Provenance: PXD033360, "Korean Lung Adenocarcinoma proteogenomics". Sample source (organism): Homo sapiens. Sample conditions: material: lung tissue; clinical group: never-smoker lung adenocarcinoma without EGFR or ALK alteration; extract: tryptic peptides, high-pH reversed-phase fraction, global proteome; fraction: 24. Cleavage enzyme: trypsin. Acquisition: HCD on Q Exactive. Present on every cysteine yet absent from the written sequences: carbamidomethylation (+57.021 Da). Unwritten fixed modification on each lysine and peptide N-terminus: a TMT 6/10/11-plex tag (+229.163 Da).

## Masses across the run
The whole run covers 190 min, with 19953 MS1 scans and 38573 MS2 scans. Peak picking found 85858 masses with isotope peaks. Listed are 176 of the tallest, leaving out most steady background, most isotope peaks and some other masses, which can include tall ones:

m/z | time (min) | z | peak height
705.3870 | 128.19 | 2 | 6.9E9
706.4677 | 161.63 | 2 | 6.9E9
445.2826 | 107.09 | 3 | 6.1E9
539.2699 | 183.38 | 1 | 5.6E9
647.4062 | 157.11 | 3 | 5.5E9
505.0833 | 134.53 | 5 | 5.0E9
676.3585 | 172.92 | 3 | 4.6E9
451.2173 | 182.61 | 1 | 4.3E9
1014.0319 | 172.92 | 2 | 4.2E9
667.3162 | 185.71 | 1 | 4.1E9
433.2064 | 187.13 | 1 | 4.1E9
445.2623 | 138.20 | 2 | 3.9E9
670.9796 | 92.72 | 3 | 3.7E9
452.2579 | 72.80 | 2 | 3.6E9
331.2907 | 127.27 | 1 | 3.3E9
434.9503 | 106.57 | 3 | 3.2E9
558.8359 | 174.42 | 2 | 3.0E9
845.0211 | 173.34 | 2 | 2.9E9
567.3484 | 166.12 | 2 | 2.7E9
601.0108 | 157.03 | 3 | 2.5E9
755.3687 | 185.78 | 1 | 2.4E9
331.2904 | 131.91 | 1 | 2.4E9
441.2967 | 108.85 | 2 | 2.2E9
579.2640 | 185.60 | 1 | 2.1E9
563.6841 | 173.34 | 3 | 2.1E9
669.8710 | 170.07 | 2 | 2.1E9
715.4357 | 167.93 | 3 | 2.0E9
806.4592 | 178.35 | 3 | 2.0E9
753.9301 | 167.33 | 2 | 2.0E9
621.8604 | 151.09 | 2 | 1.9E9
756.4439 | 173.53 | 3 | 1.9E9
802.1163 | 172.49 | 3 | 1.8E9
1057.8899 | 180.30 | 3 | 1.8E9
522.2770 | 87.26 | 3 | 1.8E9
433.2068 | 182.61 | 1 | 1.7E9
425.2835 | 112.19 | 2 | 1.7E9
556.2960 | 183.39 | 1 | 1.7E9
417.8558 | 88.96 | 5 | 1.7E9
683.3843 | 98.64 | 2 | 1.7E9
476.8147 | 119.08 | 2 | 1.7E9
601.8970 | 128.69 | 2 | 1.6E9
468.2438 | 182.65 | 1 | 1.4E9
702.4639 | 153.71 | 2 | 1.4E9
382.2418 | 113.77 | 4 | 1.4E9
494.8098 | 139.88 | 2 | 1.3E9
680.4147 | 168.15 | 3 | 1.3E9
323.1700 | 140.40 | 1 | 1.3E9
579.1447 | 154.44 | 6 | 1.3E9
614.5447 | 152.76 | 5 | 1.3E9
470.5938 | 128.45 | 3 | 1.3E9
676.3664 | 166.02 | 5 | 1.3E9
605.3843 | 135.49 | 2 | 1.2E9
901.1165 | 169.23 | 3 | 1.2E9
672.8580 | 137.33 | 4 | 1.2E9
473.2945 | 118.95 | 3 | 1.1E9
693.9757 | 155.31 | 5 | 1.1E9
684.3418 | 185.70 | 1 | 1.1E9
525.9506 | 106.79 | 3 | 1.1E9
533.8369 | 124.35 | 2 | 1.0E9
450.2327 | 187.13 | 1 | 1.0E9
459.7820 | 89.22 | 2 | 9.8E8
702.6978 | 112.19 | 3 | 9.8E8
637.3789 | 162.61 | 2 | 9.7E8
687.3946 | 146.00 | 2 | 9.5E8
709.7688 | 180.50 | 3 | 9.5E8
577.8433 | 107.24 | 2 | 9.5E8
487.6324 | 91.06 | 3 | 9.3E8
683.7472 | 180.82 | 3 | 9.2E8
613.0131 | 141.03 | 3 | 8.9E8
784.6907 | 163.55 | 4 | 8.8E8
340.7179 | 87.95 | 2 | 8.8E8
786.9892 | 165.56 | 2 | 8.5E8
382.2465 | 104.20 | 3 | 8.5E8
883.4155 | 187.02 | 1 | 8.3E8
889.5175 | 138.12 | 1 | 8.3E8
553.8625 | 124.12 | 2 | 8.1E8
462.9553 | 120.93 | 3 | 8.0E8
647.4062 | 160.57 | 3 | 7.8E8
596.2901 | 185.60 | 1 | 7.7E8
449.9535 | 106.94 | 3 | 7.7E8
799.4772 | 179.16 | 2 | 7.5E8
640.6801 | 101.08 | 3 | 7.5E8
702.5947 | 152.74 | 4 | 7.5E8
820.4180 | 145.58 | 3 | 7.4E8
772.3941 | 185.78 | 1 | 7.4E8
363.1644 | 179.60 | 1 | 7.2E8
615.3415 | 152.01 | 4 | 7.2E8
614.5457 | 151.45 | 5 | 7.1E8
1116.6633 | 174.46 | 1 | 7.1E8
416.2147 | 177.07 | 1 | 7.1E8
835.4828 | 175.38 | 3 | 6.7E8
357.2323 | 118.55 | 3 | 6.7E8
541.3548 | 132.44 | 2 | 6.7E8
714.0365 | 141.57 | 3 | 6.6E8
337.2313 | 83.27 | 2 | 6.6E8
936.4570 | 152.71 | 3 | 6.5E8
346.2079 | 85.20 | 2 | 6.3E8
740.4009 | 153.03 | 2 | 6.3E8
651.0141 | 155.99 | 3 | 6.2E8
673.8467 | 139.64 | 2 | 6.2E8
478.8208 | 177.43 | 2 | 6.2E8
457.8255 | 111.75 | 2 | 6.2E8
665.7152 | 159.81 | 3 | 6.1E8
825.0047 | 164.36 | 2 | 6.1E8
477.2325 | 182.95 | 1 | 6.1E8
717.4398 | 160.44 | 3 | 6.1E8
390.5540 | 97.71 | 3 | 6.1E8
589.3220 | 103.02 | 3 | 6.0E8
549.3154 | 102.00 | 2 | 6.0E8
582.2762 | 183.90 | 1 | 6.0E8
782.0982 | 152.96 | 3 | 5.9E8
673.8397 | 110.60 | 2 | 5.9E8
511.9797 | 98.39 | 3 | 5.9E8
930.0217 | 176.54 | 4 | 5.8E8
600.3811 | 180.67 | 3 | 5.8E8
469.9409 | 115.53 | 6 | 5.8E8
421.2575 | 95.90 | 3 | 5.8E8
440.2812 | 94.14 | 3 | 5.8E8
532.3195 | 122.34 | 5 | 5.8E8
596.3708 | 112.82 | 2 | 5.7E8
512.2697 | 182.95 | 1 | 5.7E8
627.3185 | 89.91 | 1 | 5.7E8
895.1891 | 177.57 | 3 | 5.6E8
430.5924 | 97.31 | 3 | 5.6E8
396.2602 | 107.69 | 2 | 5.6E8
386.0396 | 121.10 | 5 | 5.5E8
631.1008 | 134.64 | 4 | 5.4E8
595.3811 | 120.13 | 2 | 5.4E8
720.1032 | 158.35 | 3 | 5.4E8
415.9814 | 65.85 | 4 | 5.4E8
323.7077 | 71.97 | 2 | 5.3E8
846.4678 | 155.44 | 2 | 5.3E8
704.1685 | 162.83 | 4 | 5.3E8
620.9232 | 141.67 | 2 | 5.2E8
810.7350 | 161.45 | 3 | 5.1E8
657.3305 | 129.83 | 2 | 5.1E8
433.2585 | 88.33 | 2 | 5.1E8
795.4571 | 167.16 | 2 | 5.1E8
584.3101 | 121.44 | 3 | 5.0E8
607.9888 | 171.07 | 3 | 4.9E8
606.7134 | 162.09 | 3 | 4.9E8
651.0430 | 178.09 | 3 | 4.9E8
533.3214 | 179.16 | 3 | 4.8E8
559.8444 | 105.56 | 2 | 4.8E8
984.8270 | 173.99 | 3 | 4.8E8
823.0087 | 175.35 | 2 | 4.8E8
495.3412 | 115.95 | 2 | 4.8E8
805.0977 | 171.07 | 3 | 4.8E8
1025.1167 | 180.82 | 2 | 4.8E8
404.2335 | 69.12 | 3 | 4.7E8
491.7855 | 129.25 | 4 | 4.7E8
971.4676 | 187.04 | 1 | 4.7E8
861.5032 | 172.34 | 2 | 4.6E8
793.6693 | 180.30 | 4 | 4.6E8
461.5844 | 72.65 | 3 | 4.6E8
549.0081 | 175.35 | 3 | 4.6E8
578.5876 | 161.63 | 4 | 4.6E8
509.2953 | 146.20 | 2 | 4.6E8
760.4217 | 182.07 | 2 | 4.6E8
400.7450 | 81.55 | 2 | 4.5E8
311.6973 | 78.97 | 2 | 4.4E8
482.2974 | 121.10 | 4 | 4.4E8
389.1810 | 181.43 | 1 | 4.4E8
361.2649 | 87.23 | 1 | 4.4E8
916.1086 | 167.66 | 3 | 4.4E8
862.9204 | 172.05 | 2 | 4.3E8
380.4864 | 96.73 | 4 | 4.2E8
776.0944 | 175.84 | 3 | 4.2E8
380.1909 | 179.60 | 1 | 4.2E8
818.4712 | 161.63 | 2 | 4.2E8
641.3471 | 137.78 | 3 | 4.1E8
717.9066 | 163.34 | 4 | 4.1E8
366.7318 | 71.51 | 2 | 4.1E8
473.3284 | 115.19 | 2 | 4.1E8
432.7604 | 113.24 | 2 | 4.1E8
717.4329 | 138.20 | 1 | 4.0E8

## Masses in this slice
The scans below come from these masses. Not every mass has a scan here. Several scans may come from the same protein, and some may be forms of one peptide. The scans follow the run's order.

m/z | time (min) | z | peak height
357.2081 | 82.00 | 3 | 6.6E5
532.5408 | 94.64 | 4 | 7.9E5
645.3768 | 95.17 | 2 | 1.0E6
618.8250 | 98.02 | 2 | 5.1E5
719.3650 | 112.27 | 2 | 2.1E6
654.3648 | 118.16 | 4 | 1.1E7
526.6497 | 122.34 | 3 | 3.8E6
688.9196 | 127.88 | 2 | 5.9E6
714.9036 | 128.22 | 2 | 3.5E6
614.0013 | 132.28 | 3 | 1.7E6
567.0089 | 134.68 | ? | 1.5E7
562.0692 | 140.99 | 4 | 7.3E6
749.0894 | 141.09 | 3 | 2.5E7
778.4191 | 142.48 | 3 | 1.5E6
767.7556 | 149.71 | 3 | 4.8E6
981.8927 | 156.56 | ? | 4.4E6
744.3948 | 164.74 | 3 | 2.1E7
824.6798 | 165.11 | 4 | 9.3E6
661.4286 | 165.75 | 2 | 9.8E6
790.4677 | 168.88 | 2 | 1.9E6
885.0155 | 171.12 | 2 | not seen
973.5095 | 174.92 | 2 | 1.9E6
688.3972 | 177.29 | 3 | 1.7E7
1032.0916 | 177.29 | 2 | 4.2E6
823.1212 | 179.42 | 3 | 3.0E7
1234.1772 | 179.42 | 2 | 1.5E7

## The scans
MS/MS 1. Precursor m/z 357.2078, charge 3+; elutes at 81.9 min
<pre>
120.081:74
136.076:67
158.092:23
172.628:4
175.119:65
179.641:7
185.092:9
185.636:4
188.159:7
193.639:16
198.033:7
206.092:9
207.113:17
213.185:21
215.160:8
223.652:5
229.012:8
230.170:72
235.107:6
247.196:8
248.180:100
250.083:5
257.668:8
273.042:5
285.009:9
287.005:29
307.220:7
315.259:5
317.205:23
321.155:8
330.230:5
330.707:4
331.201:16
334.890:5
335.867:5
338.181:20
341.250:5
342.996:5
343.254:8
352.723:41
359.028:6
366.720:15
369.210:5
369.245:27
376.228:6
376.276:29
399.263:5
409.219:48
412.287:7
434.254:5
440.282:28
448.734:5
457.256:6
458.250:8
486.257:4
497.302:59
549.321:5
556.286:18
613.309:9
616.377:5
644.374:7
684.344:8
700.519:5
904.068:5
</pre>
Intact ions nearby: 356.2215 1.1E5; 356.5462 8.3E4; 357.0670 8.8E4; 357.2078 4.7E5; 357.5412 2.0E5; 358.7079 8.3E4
Candidate: RAGFAYR (0.99)
Protein: Unconventional myosin-Ic (MYO1C, O00159) (or a close relative)
Peak identities: 175.119 y1, 338.181 y2, 409.219 y3, 556.286 y4, 613.309 y5, 684.344 y6, 193.639 b1++, 257.668 b3++, 331.201 b4++, 366.720 b5++, 158.092 y1-NH3, 321.155 y2-NH3, 440.282 b2-NH3, 497.302 b3-NH3, 644.374 b4-NH3, 207.113 int(AY-CO), 235.107 int(AY), 120.081 imm F, 136.076 imm Y, 230.170 cleaved tag

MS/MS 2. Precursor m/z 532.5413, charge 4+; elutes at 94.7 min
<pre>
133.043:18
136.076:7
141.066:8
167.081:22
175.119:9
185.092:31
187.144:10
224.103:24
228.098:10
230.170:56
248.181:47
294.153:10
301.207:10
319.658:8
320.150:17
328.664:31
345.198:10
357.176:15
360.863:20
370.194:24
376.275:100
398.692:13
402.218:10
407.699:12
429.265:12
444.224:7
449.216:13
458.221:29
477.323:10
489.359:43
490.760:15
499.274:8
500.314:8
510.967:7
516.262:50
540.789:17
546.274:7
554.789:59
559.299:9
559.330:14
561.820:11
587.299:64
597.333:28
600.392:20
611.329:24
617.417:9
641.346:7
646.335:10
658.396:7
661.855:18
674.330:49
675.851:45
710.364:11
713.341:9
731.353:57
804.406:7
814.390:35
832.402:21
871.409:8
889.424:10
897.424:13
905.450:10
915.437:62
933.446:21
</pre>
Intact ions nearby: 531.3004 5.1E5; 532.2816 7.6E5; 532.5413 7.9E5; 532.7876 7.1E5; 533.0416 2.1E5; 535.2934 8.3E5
Candidate: AQHEREQLECQLK (0.99)
Protein: Tax1-binding protein 1 (TAX1BP1, Q86VP1)
Peak identities: 376.275 y1, 489.359 y2, 617.417 y3, 301.207 b1, 429.265 b2, 490.760 b6++, 554.789 b7++, 370.194 b7+++, 611.329 b8++, 675.851 b9++, 600.392 y3-NH3, 905.450 y12-NH3++, 546.274 b7-NH3++, 133.043 imm C(cam), 230.170 cleaved tag

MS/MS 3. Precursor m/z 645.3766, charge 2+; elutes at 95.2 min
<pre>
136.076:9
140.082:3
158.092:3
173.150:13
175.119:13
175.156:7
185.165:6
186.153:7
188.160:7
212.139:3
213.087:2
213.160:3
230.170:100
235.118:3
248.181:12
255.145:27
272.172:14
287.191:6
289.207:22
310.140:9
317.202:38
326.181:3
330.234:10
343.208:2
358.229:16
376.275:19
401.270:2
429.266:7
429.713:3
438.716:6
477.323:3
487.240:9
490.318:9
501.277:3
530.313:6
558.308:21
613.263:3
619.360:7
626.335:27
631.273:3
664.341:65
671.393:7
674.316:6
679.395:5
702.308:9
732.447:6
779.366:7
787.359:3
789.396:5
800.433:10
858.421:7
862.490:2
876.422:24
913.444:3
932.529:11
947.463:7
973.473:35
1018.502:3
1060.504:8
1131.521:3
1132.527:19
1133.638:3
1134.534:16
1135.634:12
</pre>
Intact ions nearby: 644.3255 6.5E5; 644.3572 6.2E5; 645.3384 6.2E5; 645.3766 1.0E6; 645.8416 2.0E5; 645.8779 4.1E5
Candidate: QAEIENK (0.99)
Protein: Paralemmin-1 (PALM, O75781)
Peak identities: 376.275 y1, 490.318 y2, 619.360 y3, 732.447 y4, 932.529 y6, 358.229 b1, 429.266 b2, 558.308 b3, 671.393 b4, 800.433 b5, 330.234 a1, 401.270 a2, 530.313 a3, 230.170 cleaved tag

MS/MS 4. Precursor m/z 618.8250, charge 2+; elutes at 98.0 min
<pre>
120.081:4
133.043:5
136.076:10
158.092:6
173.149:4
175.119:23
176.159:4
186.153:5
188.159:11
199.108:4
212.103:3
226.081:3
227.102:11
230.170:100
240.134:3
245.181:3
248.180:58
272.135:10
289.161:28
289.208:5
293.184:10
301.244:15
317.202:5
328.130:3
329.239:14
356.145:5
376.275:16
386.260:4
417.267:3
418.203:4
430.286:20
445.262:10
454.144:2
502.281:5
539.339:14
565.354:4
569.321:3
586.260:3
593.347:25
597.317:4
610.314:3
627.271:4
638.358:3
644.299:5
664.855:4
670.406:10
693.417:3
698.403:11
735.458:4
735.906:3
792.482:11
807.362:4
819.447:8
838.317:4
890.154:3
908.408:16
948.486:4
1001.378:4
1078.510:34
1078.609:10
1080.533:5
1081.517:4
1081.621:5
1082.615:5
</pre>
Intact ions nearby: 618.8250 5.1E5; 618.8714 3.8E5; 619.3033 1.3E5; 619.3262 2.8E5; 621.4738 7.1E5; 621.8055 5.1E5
Candidate: VTYPEENR (0.99)
Protein: Urea transporter 1 (SLC14A1, Q13336)
Peak identities: 175.119 y1, 289.161 y2, 418.203 y3, 644.299 y5, 807.362 y6, 908.408 y7, 329.239 b1, 430.286 b2, 593.347 b3, 819.447 b5, 948.486 b6, 158.092 y1-NH3, 272.135 y2-NH3, 627.271 y5-NH3, 301.244 a1, 565.354 a3, 610.314 prec-NH3++, 356.145 int(PEE), 136.076 imm Y, 230.170 cleaved tag

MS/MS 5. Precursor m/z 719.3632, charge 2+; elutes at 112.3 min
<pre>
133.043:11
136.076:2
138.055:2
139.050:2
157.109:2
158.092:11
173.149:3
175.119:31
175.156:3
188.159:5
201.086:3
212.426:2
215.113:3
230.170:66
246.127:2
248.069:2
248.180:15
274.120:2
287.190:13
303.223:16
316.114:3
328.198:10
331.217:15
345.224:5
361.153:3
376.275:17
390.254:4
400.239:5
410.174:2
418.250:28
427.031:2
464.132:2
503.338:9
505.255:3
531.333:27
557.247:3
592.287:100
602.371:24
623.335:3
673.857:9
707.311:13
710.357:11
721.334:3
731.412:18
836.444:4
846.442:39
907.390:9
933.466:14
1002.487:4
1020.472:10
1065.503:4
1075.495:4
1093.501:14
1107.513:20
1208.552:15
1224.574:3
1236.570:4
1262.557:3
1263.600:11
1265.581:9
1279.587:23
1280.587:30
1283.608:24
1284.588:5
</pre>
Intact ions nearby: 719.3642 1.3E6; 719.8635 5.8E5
Candidate: TSLAEDSCLGR (0.99)
Protein: Nuclear factor of activated T-cells, cytoplasmic 2 (NFATC2, Q13469)
Peak identities: 175.119 y1, 345.224 y3, 505.255 y4, 592.287 y5, 707.311 y6, 907.390 y8, 1020.472 y9, 1107.513 y10, 331.217 b1, 418.250 b2, 531.333 b3, 602.371 b4, 731.412 b5, 846.442 b6, 933.466 b7, 1093.501 b8, 1263.600 b10, 157.109 y1-H2O, 158.092 y1-NH3, 215.113 y2-NH3, 328.198 y3-NH3, 410.174 y7-NH3++, 400.239 b2-H2O, 1075.495 b8-H2O, 303.223 a1, 390.254 a2, 503.338 a3, 1065.503 a8, 710.357 prec-H2O++, 201.086 int(AE), 246.127 int(CL-CO), 248.069 int(SC), 274.120 int(CL), 316.114 int(AED), 361.153 int(SCL), 133.043 imm C(cam), 230.170 cleaved tag

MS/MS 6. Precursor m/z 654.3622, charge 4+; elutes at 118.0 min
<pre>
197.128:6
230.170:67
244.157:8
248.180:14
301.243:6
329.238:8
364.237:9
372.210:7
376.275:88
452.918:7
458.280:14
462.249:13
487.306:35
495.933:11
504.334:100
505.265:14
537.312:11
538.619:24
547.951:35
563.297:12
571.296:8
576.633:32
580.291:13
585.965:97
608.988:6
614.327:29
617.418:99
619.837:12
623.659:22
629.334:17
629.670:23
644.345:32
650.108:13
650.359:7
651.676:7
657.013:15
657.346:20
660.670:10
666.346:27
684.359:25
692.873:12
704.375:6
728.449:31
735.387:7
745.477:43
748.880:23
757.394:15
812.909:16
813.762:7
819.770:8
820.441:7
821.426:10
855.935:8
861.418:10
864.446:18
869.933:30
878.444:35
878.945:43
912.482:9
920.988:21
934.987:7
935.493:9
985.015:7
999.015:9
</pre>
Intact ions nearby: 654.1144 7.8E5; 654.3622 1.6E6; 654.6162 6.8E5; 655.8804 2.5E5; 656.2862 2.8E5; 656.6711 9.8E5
Candidate: VEADRGRELEEQNLQLQK isolated at M+1 (0.99)
Protein: Cingulin (CGN, Q9P2M7)
Peak identities: 376.275 y1, 504.334 y2, 617.418 y3, 745.477 y4, 329.238 b1, 458.280 b2, 644.345 b4, 692.873 b10++, 462.249 b10+++, 757.394 b11++, 505.265 b11+++, 821.426 b12++, 547.951 b12+++, 878.444 b13++, 585.965 b13+++, 934.987 b14++, 623.659 b14+++, 999.015 b15++, 666.346 b15+++, 487.306 y2-NH3, 244.157 y2-NH3++, 728.449 y4-NH3, 563.297 b8-NH3++, 619.837 b9-NH3++, 684.359 b10-NH3++, 748.880 b11-NH3++, 812.909 b12-NH3++, 869.933 b13-NH3++, 301.243 a1, 230.170 cleaved tag, 878.945 b13++ isotope, 935.493 b14++ isotope

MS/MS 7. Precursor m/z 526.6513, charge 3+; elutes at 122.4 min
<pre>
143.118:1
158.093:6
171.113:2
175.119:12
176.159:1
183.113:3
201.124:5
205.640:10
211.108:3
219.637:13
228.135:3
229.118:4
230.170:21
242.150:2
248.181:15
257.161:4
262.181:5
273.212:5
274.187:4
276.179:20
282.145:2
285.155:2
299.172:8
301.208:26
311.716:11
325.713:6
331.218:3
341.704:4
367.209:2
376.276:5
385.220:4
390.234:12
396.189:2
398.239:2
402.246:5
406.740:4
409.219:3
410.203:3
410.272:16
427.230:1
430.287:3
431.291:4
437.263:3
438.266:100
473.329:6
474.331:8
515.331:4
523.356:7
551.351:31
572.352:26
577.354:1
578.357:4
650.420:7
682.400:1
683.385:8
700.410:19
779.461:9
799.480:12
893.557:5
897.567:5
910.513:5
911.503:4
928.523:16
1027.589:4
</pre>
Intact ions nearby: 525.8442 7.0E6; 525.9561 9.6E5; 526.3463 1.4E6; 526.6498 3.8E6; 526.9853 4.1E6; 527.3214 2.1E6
Candidate: AHLVEVQGLQVR (0.99)
Protein: Isoform 3 of Neurabin-1 (PPP1R9A, Q9ULJ8-3) (or a close relative)
Peak identities: 175.119 y1, 274.187 y2, 402.246 y3, 515.331 y4, 572.352 y5, 700.410 y6, 799.480 y7, 928.523 y8, 1027.589 y9, 301.208 b1, 438.266 b2, 219.637 b2++, 551.351 b3, 276.179 b3++, 650.420 b4, 325.713 b4++, 779.461 b5, 390.234 b5++, 158.093 y1-NH3, 257.161 y2-NH3, 385.220 y3-NH3, 683.385 y6-NH3, 910.513 y8-H2O, 911.503 y8-NH3, 273.212 a1, 410.272 a2, 523.356 a3, 143.118 int(GL-CO), 171.113 int(GL), 201.124 int(VE-CO), 211.108 int(VE-H2O), 228.135 int(VQ), 229.118 int(VE), 242.150 int(LQ), 285.155 int(VQG), 299.172 int(QGL), 398.239 int(VQGL), 427.230 int(QGLQ), 230.170 cleaved tag

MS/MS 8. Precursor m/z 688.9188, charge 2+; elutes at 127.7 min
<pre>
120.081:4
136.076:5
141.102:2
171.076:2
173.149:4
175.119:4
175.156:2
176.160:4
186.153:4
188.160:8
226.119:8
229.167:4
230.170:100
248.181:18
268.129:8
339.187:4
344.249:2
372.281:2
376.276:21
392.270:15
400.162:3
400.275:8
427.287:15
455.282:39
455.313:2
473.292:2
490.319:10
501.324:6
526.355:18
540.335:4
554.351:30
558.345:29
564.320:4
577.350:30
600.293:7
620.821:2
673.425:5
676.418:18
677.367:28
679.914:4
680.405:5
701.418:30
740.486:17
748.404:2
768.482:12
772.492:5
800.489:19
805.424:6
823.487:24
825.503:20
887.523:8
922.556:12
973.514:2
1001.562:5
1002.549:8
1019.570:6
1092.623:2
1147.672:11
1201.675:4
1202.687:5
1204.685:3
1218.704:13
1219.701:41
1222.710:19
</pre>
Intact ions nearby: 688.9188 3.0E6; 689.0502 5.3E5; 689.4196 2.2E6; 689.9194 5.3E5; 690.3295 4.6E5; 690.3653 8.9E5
Candidate: PQVFVSNK (0.99)
Protein: Mannose-1-phosphate guanylyltransferase catalytic subunit beta (GMPPB, Q9Y5P6)
Peak identities: 376.276 y1, 490.319 y2, 577.350 y3, 676.418 y4, 823.487 y5, 922.556 y6, 455.282 b2, 554.351 b3, 701.418 b4, 800.489 b5, 887.523 b6, 1001.562 b7, 473.292 y2-NH3, 427.287 a2, 526.355 a3, 673.425 a4, 772.492 a5, 679.914 prec-H2O++, 680.405 prec-NH3++, 120.081 imm F, 230.170 cleaved tag

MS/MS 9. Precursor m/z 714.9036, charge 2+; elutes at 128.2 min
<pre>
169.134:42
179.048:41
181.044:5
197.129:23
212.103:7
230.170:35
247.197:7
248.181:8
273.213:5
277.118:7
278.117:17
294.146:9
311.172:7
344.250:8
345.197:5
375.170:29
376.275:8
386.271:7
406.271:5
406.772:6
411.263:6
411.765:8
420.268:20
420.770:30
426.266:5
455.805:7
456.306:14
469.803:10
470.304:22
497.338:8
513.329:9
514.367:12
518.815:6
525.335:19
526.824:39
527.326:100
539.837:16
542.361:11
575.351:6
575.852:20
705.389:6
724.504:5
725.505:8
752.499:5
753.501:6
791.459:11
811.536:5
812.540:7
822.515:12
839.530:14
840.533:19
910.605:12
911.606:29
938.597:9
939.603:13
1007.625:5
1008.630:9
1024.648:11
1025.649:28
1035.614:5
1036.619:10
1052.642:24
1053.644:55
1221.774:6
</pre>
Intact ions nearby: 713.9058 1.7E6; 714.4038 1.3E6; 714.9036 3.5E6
Candidate: RGVPLSVNPVC isolated at M+2 (0.90)
Protein: Dihydropyrimidine dehydrogenase [NADP(+)] (DPYD, Q12882)
Peak identities: 179.048 y1, 278.117 y2, 375.170 y3, 386.271 b1, 542.361 b3, 752.499 b5, 839.530 b6, 420.268 b6++, 938.597 b7, 469.803 b7++, 1052.642 b8, 526.824 b8++, 575.351 b9++, 426.266 b2-NH3, 525.335 b3-NH3, 411.263 b6-H2O++, 1035.614 b8-NH3, 514.367 a3, 724.504 a5, 811.536 a6, 910.605 a7, 1024.648 a8, 705.389 prec-NH3++, 311.172 int(VNP), 230.170 cleaved tag, 411.765 b6-H2O++ isotope, 420.770 b6++ isotope, 470.304 b7++ isotope, 527.326 b8++ isotope, 575.852 b9++ isotope, 725.505 a5 isotope, 753.501 b5 isotope, 812.540 a6 isotope, 840.533 b6 isotope, 911.606 a7 isotope, 939.603 b7 isotope, 1025.649 a8 isotope, 1036.619 b8-NH3 isotope, 1053.644 b8 isotope

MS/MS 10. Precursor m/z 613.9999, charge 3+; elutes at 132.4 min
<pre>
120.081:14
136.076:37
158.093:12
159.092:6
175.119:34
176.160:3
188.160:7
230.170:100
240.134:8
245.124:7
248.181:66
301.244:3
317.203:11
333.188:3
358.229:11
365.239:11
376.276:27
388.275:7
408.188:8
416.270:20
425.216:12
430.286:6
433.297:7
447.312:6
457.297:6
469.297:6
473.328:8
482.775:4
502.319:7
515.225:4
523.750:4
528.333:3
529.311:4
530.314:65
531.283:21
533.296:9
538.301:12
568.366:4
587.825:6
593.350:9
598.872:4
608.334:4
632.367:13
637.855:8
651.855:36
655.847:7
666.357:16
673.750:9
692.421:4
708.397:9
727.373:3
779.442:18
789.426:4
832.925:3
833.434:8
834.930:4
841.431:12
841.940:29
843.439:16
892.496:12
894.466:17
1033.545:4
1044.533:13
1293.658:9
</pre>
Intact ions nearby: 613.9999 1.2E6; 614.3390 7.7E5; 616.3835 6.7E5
Candidate: SVNPYRDLQIYSR (0.99)
Protein: Unconventional myosin-Ic (MYO1C, O00159)
Peak identities: 175.119 y1, 425.216 y3, 538.301 y4, 666.357 y5, 779.442 y6, 894.466 y7, 655.847 y10++, 317.203 b1, 416.270 b2, 530.314 b3, 531.283 b7++, 587.825 b8++, 651.855 b9++, 708.397 b10++, 158.093 y1-NH3, 245.124 y2-NH3, 408.188 y3-NH3, 1033.545 y8-NH3, 1293.658 y10-NH3, 1044.533 b7-NH3, 388.275 a2, 502.319 a3, 136.076 imm Y, 230.170 cleaved tag

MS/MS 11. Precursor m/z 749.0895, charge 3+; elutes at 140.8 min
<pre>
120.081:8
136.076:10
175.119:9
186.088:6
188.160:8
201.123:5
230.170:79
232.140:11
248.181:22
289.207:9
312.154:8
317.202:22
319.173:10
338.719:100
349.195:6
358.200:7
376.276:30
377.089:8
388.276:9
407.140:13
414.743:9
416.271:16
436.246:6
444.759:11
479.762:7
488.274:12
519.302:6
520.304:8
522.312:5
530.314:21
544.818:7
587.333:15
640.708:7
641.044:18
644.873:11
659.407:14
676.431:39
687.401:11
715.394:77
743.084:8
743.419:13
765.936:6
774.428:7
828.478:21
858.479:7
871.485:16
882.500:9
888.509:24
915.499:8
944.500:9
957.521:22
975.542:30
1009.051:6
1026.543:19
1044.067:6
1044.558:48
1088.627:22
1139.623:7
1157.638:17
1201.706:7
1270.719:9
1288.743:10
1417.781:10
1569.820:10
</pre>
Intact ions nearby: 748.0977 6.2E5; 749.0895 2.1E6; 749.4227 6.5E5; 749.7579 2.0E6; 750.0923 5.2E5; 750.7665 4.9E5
Candidate: SVNGQIESLISPDGSRK (0.99)
Protein: Collagen alpha-1(III) chain (COL3A1, P02461)
Peak identities: 376.276 y1, 676.431 y4, 338.719 y4++, 888.509 y6, 444.759 y6++, 975.542 y7, 488.274 y7++, 1088.627 y8, 544.818 y8++, 1201.706 y9, 1288.743 y10, 644.873 y10++, 1417.781 y11, 765.936 y12++, 858.479 y14++, 915.499 y15++, 317.202 b1, 416.271 b2, 530.314 b3, 587.333 b4, 715.394 b5, 828.478 b6, 957.521 b7, 1044.558 b8, 1157.638 b9, 1270.719 b10, 1569.820 b13, 659.407 y4-NH3, 774.428 y5-NH3, 871.485 y6-NH3, 436.246 y6-NH3++, 479.762 y7-NH3++, 1026.543 b8-H2O, 1139.623 b9-H2O, 289.207 a1, 388.276 a2, 687.401 a5, 743.084 prec-H2O+++, 743.419 prec-NH3+++, 186.088 int(GQ), 201.123 int(SL), 230.170 cleaved tag

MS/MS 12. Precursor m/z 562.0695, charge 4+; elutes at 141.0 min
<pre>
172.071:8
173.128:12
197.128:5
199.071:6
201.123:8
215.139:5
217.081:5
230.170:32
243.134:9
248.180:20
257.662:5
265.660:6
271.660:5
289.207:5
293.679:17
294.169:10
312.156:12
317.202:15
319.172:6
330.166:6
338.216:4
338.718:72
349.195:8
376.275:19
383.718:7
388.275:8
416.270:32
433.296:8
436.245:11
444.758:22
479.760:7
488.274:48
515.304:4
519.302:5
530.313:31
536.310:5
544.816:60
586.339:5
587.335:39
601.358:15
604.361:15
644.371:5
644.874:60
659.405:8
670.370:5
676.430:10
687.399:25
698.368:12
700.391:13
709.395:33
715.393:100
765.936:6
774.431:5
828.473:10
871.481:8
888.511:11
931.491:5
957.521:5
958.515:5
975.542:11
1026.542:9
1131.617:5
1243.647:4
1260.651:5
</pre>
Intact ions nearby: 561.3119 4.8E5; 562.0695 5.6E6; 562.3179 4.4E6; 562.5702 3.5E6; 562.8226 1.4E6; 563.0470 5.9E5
The same neutral mass as scan 11, in a different charge state and at about the same time. The peaks in common include that scan's y4++, y6, y6++, y7, y7++, y8++, y10++ and y12++.
Candidate: SVNGQIESLISPDGSRK (0.99)
Protein: Collagen alpha-1(III) chain (COL3A1, P02461)
Peak identities: 376.275 y1, 676.430 y4, 338.718 y4++, 888.511 y6, 444.758 y6++, 975.542 y7, 488.274 y7++, 544.816 y8++, 601.358 y9++, 644.874 y10++, 709.395 y11++, 765.936 y12++, 317.202 b1, 416.270 b2, 530.313 b3, 587.335 b4, 715.393 b5, 828.473 b6, 957.521 b7, 659.405 y4-NH3, 774.431 y5-NH3, 871.481 y6-NH3, 436.245 y6-NH3++, 958.515 y7-NH3, 479.760 y7-NH3++, 700.391 y11-H2O++, 698.368 b5-NH3, 1026.542 b8-H2O, 289.207 a1, 388.275 a2, 687.399 a5, 172.071 int(NG), 173.128 int(SL-CO), 199.071 int(ES-H2O), 201.123 int(SL), 215.139 int(IE-CO), 217.081 int(ES), 243.134 int(IE), 312.156 int(IES-H2O), 330.166 int(IES), 230.170 cleaved tag

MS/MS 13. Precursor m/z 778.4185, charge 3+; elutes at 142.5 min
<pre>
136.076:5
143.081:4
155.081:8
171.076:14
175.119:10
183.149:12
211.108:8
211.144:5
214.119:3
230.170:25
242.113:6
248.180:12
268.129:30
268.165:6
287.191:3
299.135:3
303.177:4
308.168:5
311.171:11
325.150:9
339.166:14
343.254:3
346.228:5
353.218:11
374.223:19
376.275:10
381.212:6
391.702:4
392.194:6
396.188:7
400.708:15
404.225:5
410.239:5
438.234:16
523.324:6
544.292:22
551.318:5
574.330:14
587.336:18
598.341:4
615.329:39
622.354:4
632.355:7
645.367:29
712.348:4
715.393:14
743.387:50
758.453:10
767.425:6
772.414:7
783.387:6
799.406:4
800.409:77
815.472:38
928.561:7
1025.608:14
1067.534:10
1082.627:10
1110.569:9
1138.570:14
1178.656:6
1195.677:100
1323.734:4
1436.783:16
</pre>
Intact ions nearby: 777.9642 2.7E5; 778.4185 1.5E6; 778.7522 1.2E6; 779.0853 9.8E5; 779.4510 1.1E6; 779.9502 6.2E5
Candidate: GSP[+15.9949]GAQGPP[+15.9949]GAP[+15.9949]GPLGIAGITGAR (0.70)
Protein: Collagen alpha-1(III) chain (COL3A1, P02461), if the peptide is right
Peak identities: 175.119 y1, 303.177 y3, 404.225 y4, 574.330 y6, 645.367 y7, 758.453 y8, 815.472 y9, 928.561 y10, 1025.608 y11, 1082.627 y12, 1195.677 y13, 598.341 y13++, 1323.734 y15, 1436.783 y16, 767.425 y17++, 287.191 b1, 374.223 b2, 544.292 b4, 615.329 b5, 743.387 b6, 800.409 b7, 1067.534 b10, 1138.570 b11, 1178.656 y13-NH3, 783.387 b7-NH3, 346.228 a2, 587.336 a5, 715.393 a6, 1110.569 a11, 772.414 prec-H2O+++, 143.081 int(P[+15.9949]G-CO), 155.081 int(GP), 171.076 int(P[+15.9949]G), 183.149 int(PL-CO), 211.108 int(PP[+15.9949]), 211.144 int(PL), 242.113 int(P[+15.9949]GA), 268.129 int(GPP[+15.9949]), 268.165 int(GPL), 299.135 int(GAP[+15.9949]G), 325.150 int(GPP[+15.9949]G), 339.166 int(PP[+15.9949]GA), 381.212 int(P[+15.9949]GPL), 396.188 int(QGPP[+15.9949]), 438.234 int(P[+15.9949]GPLG), 551.318 int(P[+15.9949]GPLGI), 230.170 cleaved tag

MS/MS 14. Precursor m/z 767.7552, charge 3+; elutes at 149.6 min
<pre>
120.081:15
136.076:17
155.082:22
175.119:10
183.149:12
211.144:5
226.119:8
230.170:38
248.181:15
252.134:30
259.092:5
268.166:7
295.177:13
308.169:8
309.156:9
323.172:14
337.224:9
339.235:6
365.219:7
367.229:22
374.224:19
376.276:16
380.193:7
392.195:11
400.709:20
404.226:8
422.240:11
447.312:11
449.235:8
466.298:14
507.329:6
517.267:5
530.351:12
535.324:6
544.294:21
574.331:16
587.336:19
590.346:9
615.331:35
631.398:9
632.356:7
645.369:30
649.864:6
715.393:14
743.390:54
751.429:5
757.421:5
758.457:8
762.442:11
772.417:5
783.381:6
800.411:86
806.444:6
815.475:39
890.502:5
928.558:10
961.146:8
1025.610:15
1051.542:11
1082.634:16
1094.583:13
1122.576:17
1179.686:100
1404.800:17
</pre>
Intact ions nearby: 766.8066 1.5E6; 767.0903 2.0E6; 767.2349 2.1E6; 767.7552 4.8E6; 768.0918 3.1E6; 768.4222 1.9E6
Candidate: GSP[+15.9949]GAQGPPGAPGPLGIAGITGAR (0.75)
Protein: Collagen alpha-1(III) chain (COL3A1, P02461), if the peptide is right
Peak identities: 175.119 y1, 404.226 y4, 574.331 y6, 645.369 y7, 758.457 y8, 815.475 y9, 928.558 y10, 1025.610 y11, 1082.634 y12, 1179.686 y13, 590.346 y13++, 1404.800 y16, 751.429 y17++, 374.224 b2, 544.294 b4, 615.331 b5, 743.390 b6, 800.411 b7, 1051.542 b10, 1122.576 b11, 783.381 b7-NH3, 587.336 a5, 715.393 a6, 772.417 a7, 1094.583 a11, 155.082 int(GP), 183.149 int(PL-CO), 211.144 int(PL), 226.119 int(PGA), 252.134 int(GPP), 268.166 int(GPL), 309.156 int(GPPG), 323.172 int(PPGA), 365.219 int(PGPL), 380.193 int(QGPP), 422.240 int(PGPLG), 535.324 int(PGPLGI), 230.170 cleaved tag

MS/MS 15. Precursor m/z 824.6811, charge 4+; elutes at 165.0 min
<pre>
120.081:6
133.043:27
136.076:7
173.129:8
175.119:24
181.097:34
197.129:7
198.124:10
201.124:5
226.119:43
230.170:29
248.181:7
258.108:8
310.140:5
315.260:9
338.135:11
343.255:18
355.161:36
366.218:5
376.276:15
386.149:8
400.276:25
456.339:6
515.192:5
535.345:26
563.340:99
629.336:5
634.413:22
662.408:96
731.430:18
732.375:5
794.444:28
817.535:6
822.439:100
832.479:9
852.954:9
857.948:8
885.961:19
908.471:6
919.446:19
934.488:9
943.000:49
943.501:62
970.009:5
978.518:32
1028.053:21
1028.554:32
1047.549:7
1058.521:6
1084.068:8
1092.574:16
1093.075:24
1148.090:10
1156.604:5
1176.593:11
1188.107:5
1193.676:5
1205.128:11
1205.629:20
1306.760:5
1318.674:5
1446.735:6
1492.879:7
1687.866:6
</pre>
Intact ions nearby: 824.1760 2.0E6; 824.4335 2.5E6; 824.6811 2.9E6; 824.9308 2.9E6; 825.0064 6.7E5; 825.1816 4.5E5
Candidate: LGYVCPQEVAPM[+15.9949]LQQFIRPWCTSLR isolated at M+1 (0.75); alternatively LGYVCPQEVAP[+15.9949]MLQQFIRPWCTSLR isolated at M+1 (0.15)
Protein: Transportin-1 (TNPO1, Q92973) (or a close relative)
Peak identities for the first candidate: 175.119 y1, 919.446 y7, 852.954 y13++, 343.255 b1, 400.276 b2, 563.340 b3, 662.408 b4, 822.439 b5, 1047.549 b7, 1176.593 b8, 1058.521 y8-NH3, 1318.674 y10-NH3, 1446.735 y11-NH3, 1687.866 y13-NH3, 315.260 a1, 535.345 a3, 634.413 a4, 794.444 a5, 173.129 int(SL-CO), 198.124 int(PQ-CO), 201.124 int(SL), 226.119 int(PQ), 258.108 int(QE), 355.161 int(PQE), 386.149 int(CPQ), 515.192 int(CPQE), 120.081 imm F, 133.043 imm C(cam), 136.076 imm Y, 230.170 cleaved tag

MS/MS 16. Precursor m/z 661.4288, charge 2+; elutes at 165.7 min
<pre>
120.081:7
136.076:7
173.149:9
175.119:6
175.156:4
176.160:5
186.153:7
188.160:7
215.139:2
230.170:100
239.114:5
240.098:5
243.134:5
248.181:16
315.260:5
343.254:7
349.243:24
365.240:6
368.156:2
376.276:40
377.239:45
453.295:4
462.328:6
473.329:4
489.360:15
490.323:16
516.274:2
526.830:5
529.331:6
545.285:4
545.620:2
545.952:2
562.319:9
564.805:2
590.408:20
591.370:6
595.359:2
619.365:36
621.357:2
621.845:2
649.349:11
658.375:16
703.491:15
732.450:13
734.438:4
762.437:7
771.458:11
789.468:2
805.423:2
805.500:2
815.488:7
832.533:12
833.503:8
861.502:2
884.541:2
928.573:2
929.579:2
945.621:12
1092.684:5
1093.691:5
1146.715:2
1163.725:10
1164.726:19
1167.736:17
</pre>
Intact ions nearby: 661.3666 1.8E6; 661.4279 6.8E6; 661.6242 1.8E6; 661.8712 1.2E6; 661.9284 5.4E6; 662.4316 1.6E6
Candidate: FIELTLK (0.99)
Protein: Unconventional myosin-Ic (MYO1C, O00159) (or a close relative)
Peak identities: 376.276 y1, 489.360 y2, 590.408 y3, 703.491 y4, 832.533 y5, 945.621 y6, 377.239 b1, 490.323 b2, 619.365 b3, 732.450 b4, 833.503 b5, 815.488 b5-H2O, 928.573 b6-H2O, 349.243 a1, 462.328 a2, 591.370 a3, 805.500 a5, 215.139 int(LT), 243.134 int(IE), 120.081 imm F, 230.170 cleaved tag, 929.579 b6-H2O isotope

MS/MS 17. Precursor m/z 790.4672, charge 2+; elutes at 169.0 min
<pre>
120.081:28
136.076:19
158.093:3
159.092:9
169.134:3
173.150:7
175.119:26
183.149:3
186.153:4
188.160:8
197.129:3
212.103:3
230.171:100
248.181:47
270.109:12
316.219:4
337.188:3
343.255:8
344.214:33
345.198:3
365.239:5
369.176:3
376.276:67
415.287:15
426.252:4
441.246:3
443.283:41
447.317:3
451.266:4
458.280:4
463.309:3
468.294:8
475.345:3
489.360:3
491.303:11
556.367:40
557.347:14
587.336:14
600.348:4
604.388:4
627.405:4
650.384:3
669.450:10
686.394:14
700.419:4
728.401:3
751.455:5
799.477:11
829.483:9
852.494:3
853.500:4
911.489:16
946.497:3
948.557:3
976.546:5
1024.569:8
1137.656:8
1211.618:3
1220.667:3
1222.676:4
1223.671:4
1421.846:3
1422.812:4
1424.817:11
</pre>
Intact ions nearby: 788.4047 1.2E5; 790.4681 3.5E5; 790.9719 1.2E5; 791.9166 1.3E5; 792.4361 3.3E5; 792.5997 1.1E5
Candidate: NVLICFIDK (0.99)
Protein: HLA class II histocompatibility antigen, DR alpha chain (HLA-DRA, P01903)
Peak identities: 376.276 y1, 491.303 y2, 604.388 y3, 751.455 y4, 911.489 y5, 1024.569 y6, 1137.656 y7, 344.214 b1, 443.283 b2, 556.367 b3, 669.450 b4, 829.483 b5, 976.546 b6, 426.252 b2-NH3, 316.219 a1, 415.287 a2, 948.557 a6, 120.081 imm F, 230.171 cleaved tag

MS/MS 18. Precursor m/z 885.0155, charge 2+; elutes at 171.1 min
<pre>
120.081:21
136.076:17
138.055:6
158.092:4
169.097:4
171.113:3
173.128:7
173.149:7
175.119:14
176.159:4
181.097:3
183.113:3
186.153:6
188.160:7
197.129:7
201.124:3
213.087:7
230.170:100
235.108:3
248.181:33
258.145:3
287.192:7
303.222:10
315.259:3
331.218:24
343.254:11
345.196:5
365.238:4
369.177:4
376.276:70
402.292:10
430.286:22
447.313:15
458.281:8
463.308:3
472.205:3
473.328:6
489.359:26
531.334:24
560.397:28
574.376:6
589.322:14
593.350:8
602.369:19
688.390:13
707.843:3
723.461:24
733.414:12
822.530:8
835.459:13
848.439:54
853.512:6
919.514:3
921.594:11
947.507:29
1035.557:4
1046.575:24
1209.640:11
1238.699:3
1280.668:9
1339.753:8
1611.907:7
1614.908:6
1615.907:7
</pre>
Candidate: TVTAMDVVYALK (0.99)
Protein: Histone H4 (H4C1, P62805)
Peak identities: 376.276 y1, 489.359 y2, 560.397 y3, 723.461 y4, 822.530 y5, 921.594 y6, 1238.699 y9, 1339.753 y10, 331.218 b1, 430.286 b2, 531.334 b3, 602.369 b4, 733.414 b5, 848.439 b6, 947.507 b7, 1046.575 b8, 1209.640 b9, 1280.668 b10, 303.222 a1, 402.292 a2, 574.376 a4, 919.514 a7, 173.128 int(VT-CO), 183.113 int(VT-H2O), 201.124 int(VT), 235.108 int(YA), 136.076 imm Y, 230.170 cleaved tag

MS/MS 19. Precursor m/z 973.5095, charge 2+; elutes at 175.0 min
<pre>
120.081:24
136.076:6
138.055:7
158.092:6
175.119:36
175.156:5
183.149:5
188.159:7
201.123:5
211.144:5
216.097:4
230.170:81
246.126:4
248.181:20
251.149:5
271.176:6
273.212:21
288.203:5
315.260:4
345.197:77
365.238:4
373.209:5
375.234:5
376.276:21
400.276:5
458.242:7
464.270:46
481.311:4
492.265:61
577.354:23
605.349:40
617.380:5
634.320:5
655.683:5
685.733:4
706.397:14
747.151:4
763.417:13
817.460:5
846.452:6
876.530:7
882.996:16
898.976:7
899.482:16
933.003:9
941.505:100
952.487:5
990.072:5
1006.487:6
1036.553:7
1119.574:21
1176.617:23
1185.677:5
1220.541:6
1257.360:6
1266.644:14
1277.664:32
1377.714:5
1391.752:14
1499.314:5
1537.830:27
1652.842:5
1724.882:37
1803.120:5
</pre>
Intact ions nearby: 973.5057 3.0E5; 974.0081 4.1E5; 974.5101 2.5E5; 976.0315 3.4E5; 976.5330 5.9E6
Candidate: DFLTGM[+15.9949]CLFLQSLR (0.99)
Protein: Mannose-1-phosphate guanylyltransferase catalytic subunit beta (GMPPB, Q9Y5P6)
Peak identities: 175.119 y1, 288.203 y2, 375.234 y3, 876.530 y7, 1036.553 y8, 345.197 b1, 492.265 b2, 605.349 b3, 706.397 b4, 763.417 b5, 158.092 y1-NH3, 271.176 y2-NH3, 1176.617 y10-CH4SO, 1277.664 y11-CH4SO, 846.452 b6-CH4SO, 1006.487 b7-CH4SO, 1119.574 b8-CH4SO, 1266.644 b9-CH4SO, 464.270 a2, 577.354 a3, 941.505 prec-CH4SO++, 120.081 imm F, 230.170 cleaved tag

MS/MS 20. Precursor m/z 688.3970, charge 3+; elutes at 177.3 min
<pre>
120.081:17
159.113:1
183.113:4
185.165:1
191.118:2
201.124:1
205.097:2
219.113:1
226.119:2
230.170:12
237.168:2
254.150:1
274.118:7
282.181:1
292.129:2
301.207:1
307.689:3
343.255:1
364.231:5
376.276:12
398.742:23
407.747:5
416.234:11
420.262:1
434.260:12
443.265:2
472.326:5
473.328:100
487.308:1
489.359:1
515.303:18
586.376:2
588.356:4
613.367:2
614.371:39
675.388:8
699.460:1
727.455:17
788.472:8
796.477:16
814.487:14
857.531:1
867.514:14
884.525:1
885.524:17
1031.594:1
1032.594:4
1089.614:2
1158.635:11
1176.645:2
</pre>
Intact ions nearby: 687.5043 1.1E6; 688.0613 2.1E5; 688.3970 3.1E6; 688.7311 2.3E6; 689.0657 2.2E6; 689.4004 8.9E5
Candidate: ADVVISAFGSVLSDPK (0.99)
Protein: Dihydropyrimidine dehydrogenase [NADP(+)] (DPYD, Q12882)
Peak identities: 376.276 y1, 473.328 y2, 237.168 y2++, 588.356 y3, 675.388 y4, 788.472 y5, 1031.594 y8, 301.207 b1, 416.234 b2, 515.303 b3, 614.371 b4, 727.455 b5, 814.487 b6, 885.524 b7, 1032.594 b8, 1089.614 b9, 1176.645 b10, 796.477 b6-H2O, 867.514 b7-H2O, 1158.635 b10-H2O, 487.308 a3, 586.376 a4, 699.460 a5, 857.531 a7, 183.113 int(IS-H2O), 191.118 int(AF-CO), 201.124 int(IS), 205.097 int(FG), 219.113 int(AF), 274.118 int(FGS-H2O), 292.129 int(FGS), 120.081 imm F, 230.170 cleaved tag

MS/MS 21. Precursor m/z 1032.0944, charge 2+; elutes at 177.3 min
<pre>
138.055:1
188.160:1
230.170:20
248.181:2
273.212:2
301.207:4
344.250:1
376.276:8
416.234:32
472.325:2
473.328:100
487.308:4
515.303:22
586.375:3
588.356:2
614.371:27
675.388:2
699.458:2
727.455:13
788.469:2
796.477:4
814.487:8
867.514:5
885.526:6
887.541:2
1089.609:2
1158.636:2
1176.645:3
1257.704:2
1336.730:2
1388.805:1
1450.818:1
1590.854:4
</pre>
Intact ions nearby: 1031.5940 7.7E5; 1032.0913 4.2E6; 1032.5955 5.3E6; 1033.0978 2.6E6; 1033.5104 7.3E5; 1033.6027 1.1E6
The same neutral mass as scan 20, in a different charge state and at about the same time. The peaks in common include scan 20's b7, b9, b10, y1, y2, y3, y4 and y5.
Candidate: ADVVISAFGSVLSDPK (0.99)
Protein: Dihydropyrimidine dehydrogenase [NADP(+)] (DPYD, Q12882)
Peak identities: 376.276 y1, 473.328 y2, 588.356 y3, 675.388 y4, 788.469 y5, 887.541 y6, 1336.730 y11, 301.207 b1, 416.234 b2, 515.303 b3, 614.371 b4, 727.455 b5, 814.487 b6, 885.526 b7, 1089.609 b9, 1176.645 b10, 1388.805 b12, 1590.854 b14, 796.477 b6-H2O, 867.514 b7-H2O, 1158.636 b10-H2O, 1257.704 b11-H2O, 273.212 a1, 487.308 a3, 586.375 a4, 699.458 a5, 230.170 cleaved tag

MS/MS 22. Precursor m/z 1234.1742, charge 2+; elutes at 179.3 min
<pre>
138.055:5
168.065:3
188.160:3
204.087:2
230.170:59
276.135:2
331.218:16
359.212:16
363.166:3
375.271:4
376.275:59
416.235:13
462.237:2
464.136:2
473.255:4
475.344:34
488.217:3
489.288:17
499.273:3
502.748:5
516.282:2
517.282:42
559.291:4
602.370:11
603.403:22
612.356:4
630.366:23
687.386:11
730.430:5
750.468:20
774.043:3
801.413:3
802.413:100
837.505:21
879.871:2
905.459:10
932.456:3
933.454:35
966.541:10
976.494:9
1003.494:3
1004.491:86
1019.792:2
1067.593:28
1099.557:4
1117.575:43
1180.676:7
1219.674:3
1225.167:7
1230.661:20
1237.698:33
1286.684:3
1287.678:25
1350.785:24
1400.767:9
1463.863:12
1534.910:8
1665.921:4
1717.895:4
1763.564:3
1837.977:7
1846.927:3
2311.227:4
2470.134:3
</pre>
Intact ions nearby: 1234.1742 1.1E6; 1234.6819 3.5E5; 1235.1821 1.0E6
Candidate: EGTIGDMAILGITESFQVK (0.99)
Protein: T-complex protein 1 subunit beta (CCT2, P78371)
Peak identities: 376.275 y1, 475.344 y2, 603.403 y3, 750.468 y4, 837.505 y5, 966.541 y6, 1067.593 y7, 1180.676 y8, 1237.698 y9, 1350.785 y10, 1463.863 y11, 1534.910 y12, 1837.977 y15, 359.212 b1, 416.235 b2, 517.282 b3, 630.366 b4, 687.386 b5, 802.413 b6, 933.454 b7, 1004.491 b8, 1117.575 b9, 1230.661 b10, 1287.678 b11, 1400.767 b12, 1717.895 b15, 499.273 b3-H2O, 612.356 b4-H2O, 1099.557 b9-H2O, 331.218 a1, 489.288 a3, 602.370 a4, 905.459 a7, 976.494 a8, 1225.167 prec-H2O++, 276.135 int(FQ), 363.166 int(SFQ), 462.237 int(SFQV), 230.170 cleaved tag

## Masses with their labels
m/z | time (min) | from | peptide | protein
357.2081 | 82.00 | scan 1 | RAGFAYR | MYO1C (or a close relative)
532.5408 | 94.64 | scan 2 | AQHEREQLECQLK | TAX1BP1
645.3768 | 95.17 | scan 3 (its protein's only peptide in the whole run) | QAEIENK | PALM (rests on one peptide)
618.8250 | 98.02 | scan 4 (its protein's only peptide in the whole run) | VTYPEENR | SLC14A1 (rests on one peptide)
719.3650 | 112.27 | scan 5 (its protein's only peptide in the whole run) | TSLAEDSCLGR | NFATC2 (rests on one peptide)
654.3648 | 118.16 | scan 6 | VEADRGRELEEQNLQLQK isolated at M+1 | CGN
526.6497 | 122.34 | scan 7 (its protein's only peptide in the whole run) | AHLVEVQGLQVR | PPP1R9A (or a close relative) (rests on one peptide)
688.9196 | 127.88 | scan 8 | PQVFVSNK | GMPPB
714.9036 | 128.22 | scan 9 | RGVPLSVNPVC isolated at M+2 | DPYD
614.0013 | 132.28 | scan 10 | SVNPYRDLQIYSR | MYO1C
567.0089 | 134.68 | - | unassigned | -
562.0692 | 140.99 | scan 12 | SVNGQIESLISPDGSRK | COL3A1
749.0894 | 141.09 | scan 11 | SVNGQIESLISPDGSRK | COL3A1
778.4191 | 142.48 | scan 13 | GSP[+15.9949]GAQGPP[+15.9949]GAP[+15.9949]GPLGIAGITGAR (uncertain) | COL3A1, if the peptide is right
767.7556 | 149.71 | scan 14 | GSP[+15.9949]GAQGPPGAPGPLGIAGITGAR (uncertain) | COL3A1, if the peptide is right
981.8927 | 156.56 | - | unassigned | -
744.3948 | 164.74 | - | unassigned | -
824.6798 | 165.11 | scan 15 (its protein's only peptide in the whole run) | LGYVCPQEVAPM[+15.9949]LQQFIRPWCTSLR isolated at M+1 (site uncertain) | TNPO1 (or a close relative) (rests on one peptide)
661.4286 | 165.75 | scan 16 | FIELTLK | MYO1C (or a close relative)
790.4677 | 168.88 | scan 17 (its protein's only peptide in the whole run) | NVLICFIDK | HLA-DRA (rests on one peptide)
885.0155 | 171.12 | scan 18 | TVTAMDVVYALK | H4C1
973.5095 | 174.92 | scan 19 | DFLTGM[+15.9949]CLFLQSLR | GMPPB
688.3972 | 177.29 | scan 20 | ADVVISAFGSVLSDPK | DPYD
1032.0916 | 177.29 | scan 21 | ADVVISAFGSVLSDPK | DPYD
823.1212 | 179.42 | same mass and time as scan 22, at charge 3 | EGTIGDMAILGITESFQVK | CCT2
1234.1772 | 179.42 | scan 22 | EGTIGDMAILGITESFQVK | CCT2

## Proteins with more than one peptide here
- Scans 1, 10 and 16: 3 peptides of Unconventional myosin-Ic (MYO1C, O00159). These scans cover residues 86-98, 449-455 and 659-665 of its 1063 residues. 2 of the peptides could also come from a close relative.
- Scans 8 and 19: 2 peptides of Mannose-1-phosphate guanylyltransferase catalytic subunit beta (GMPPB, Q9Y5P6). These scans cover residues 163-170 and 224-237 of its 360 residues.
- Scans 9, 20 and 21: 2 peptides of Dihydropyrimidine dehydrogenase [NADP(+)] (DPYD, Q12882). These scans cover residues 431-446 and 1015-1025 of its 1025 residues.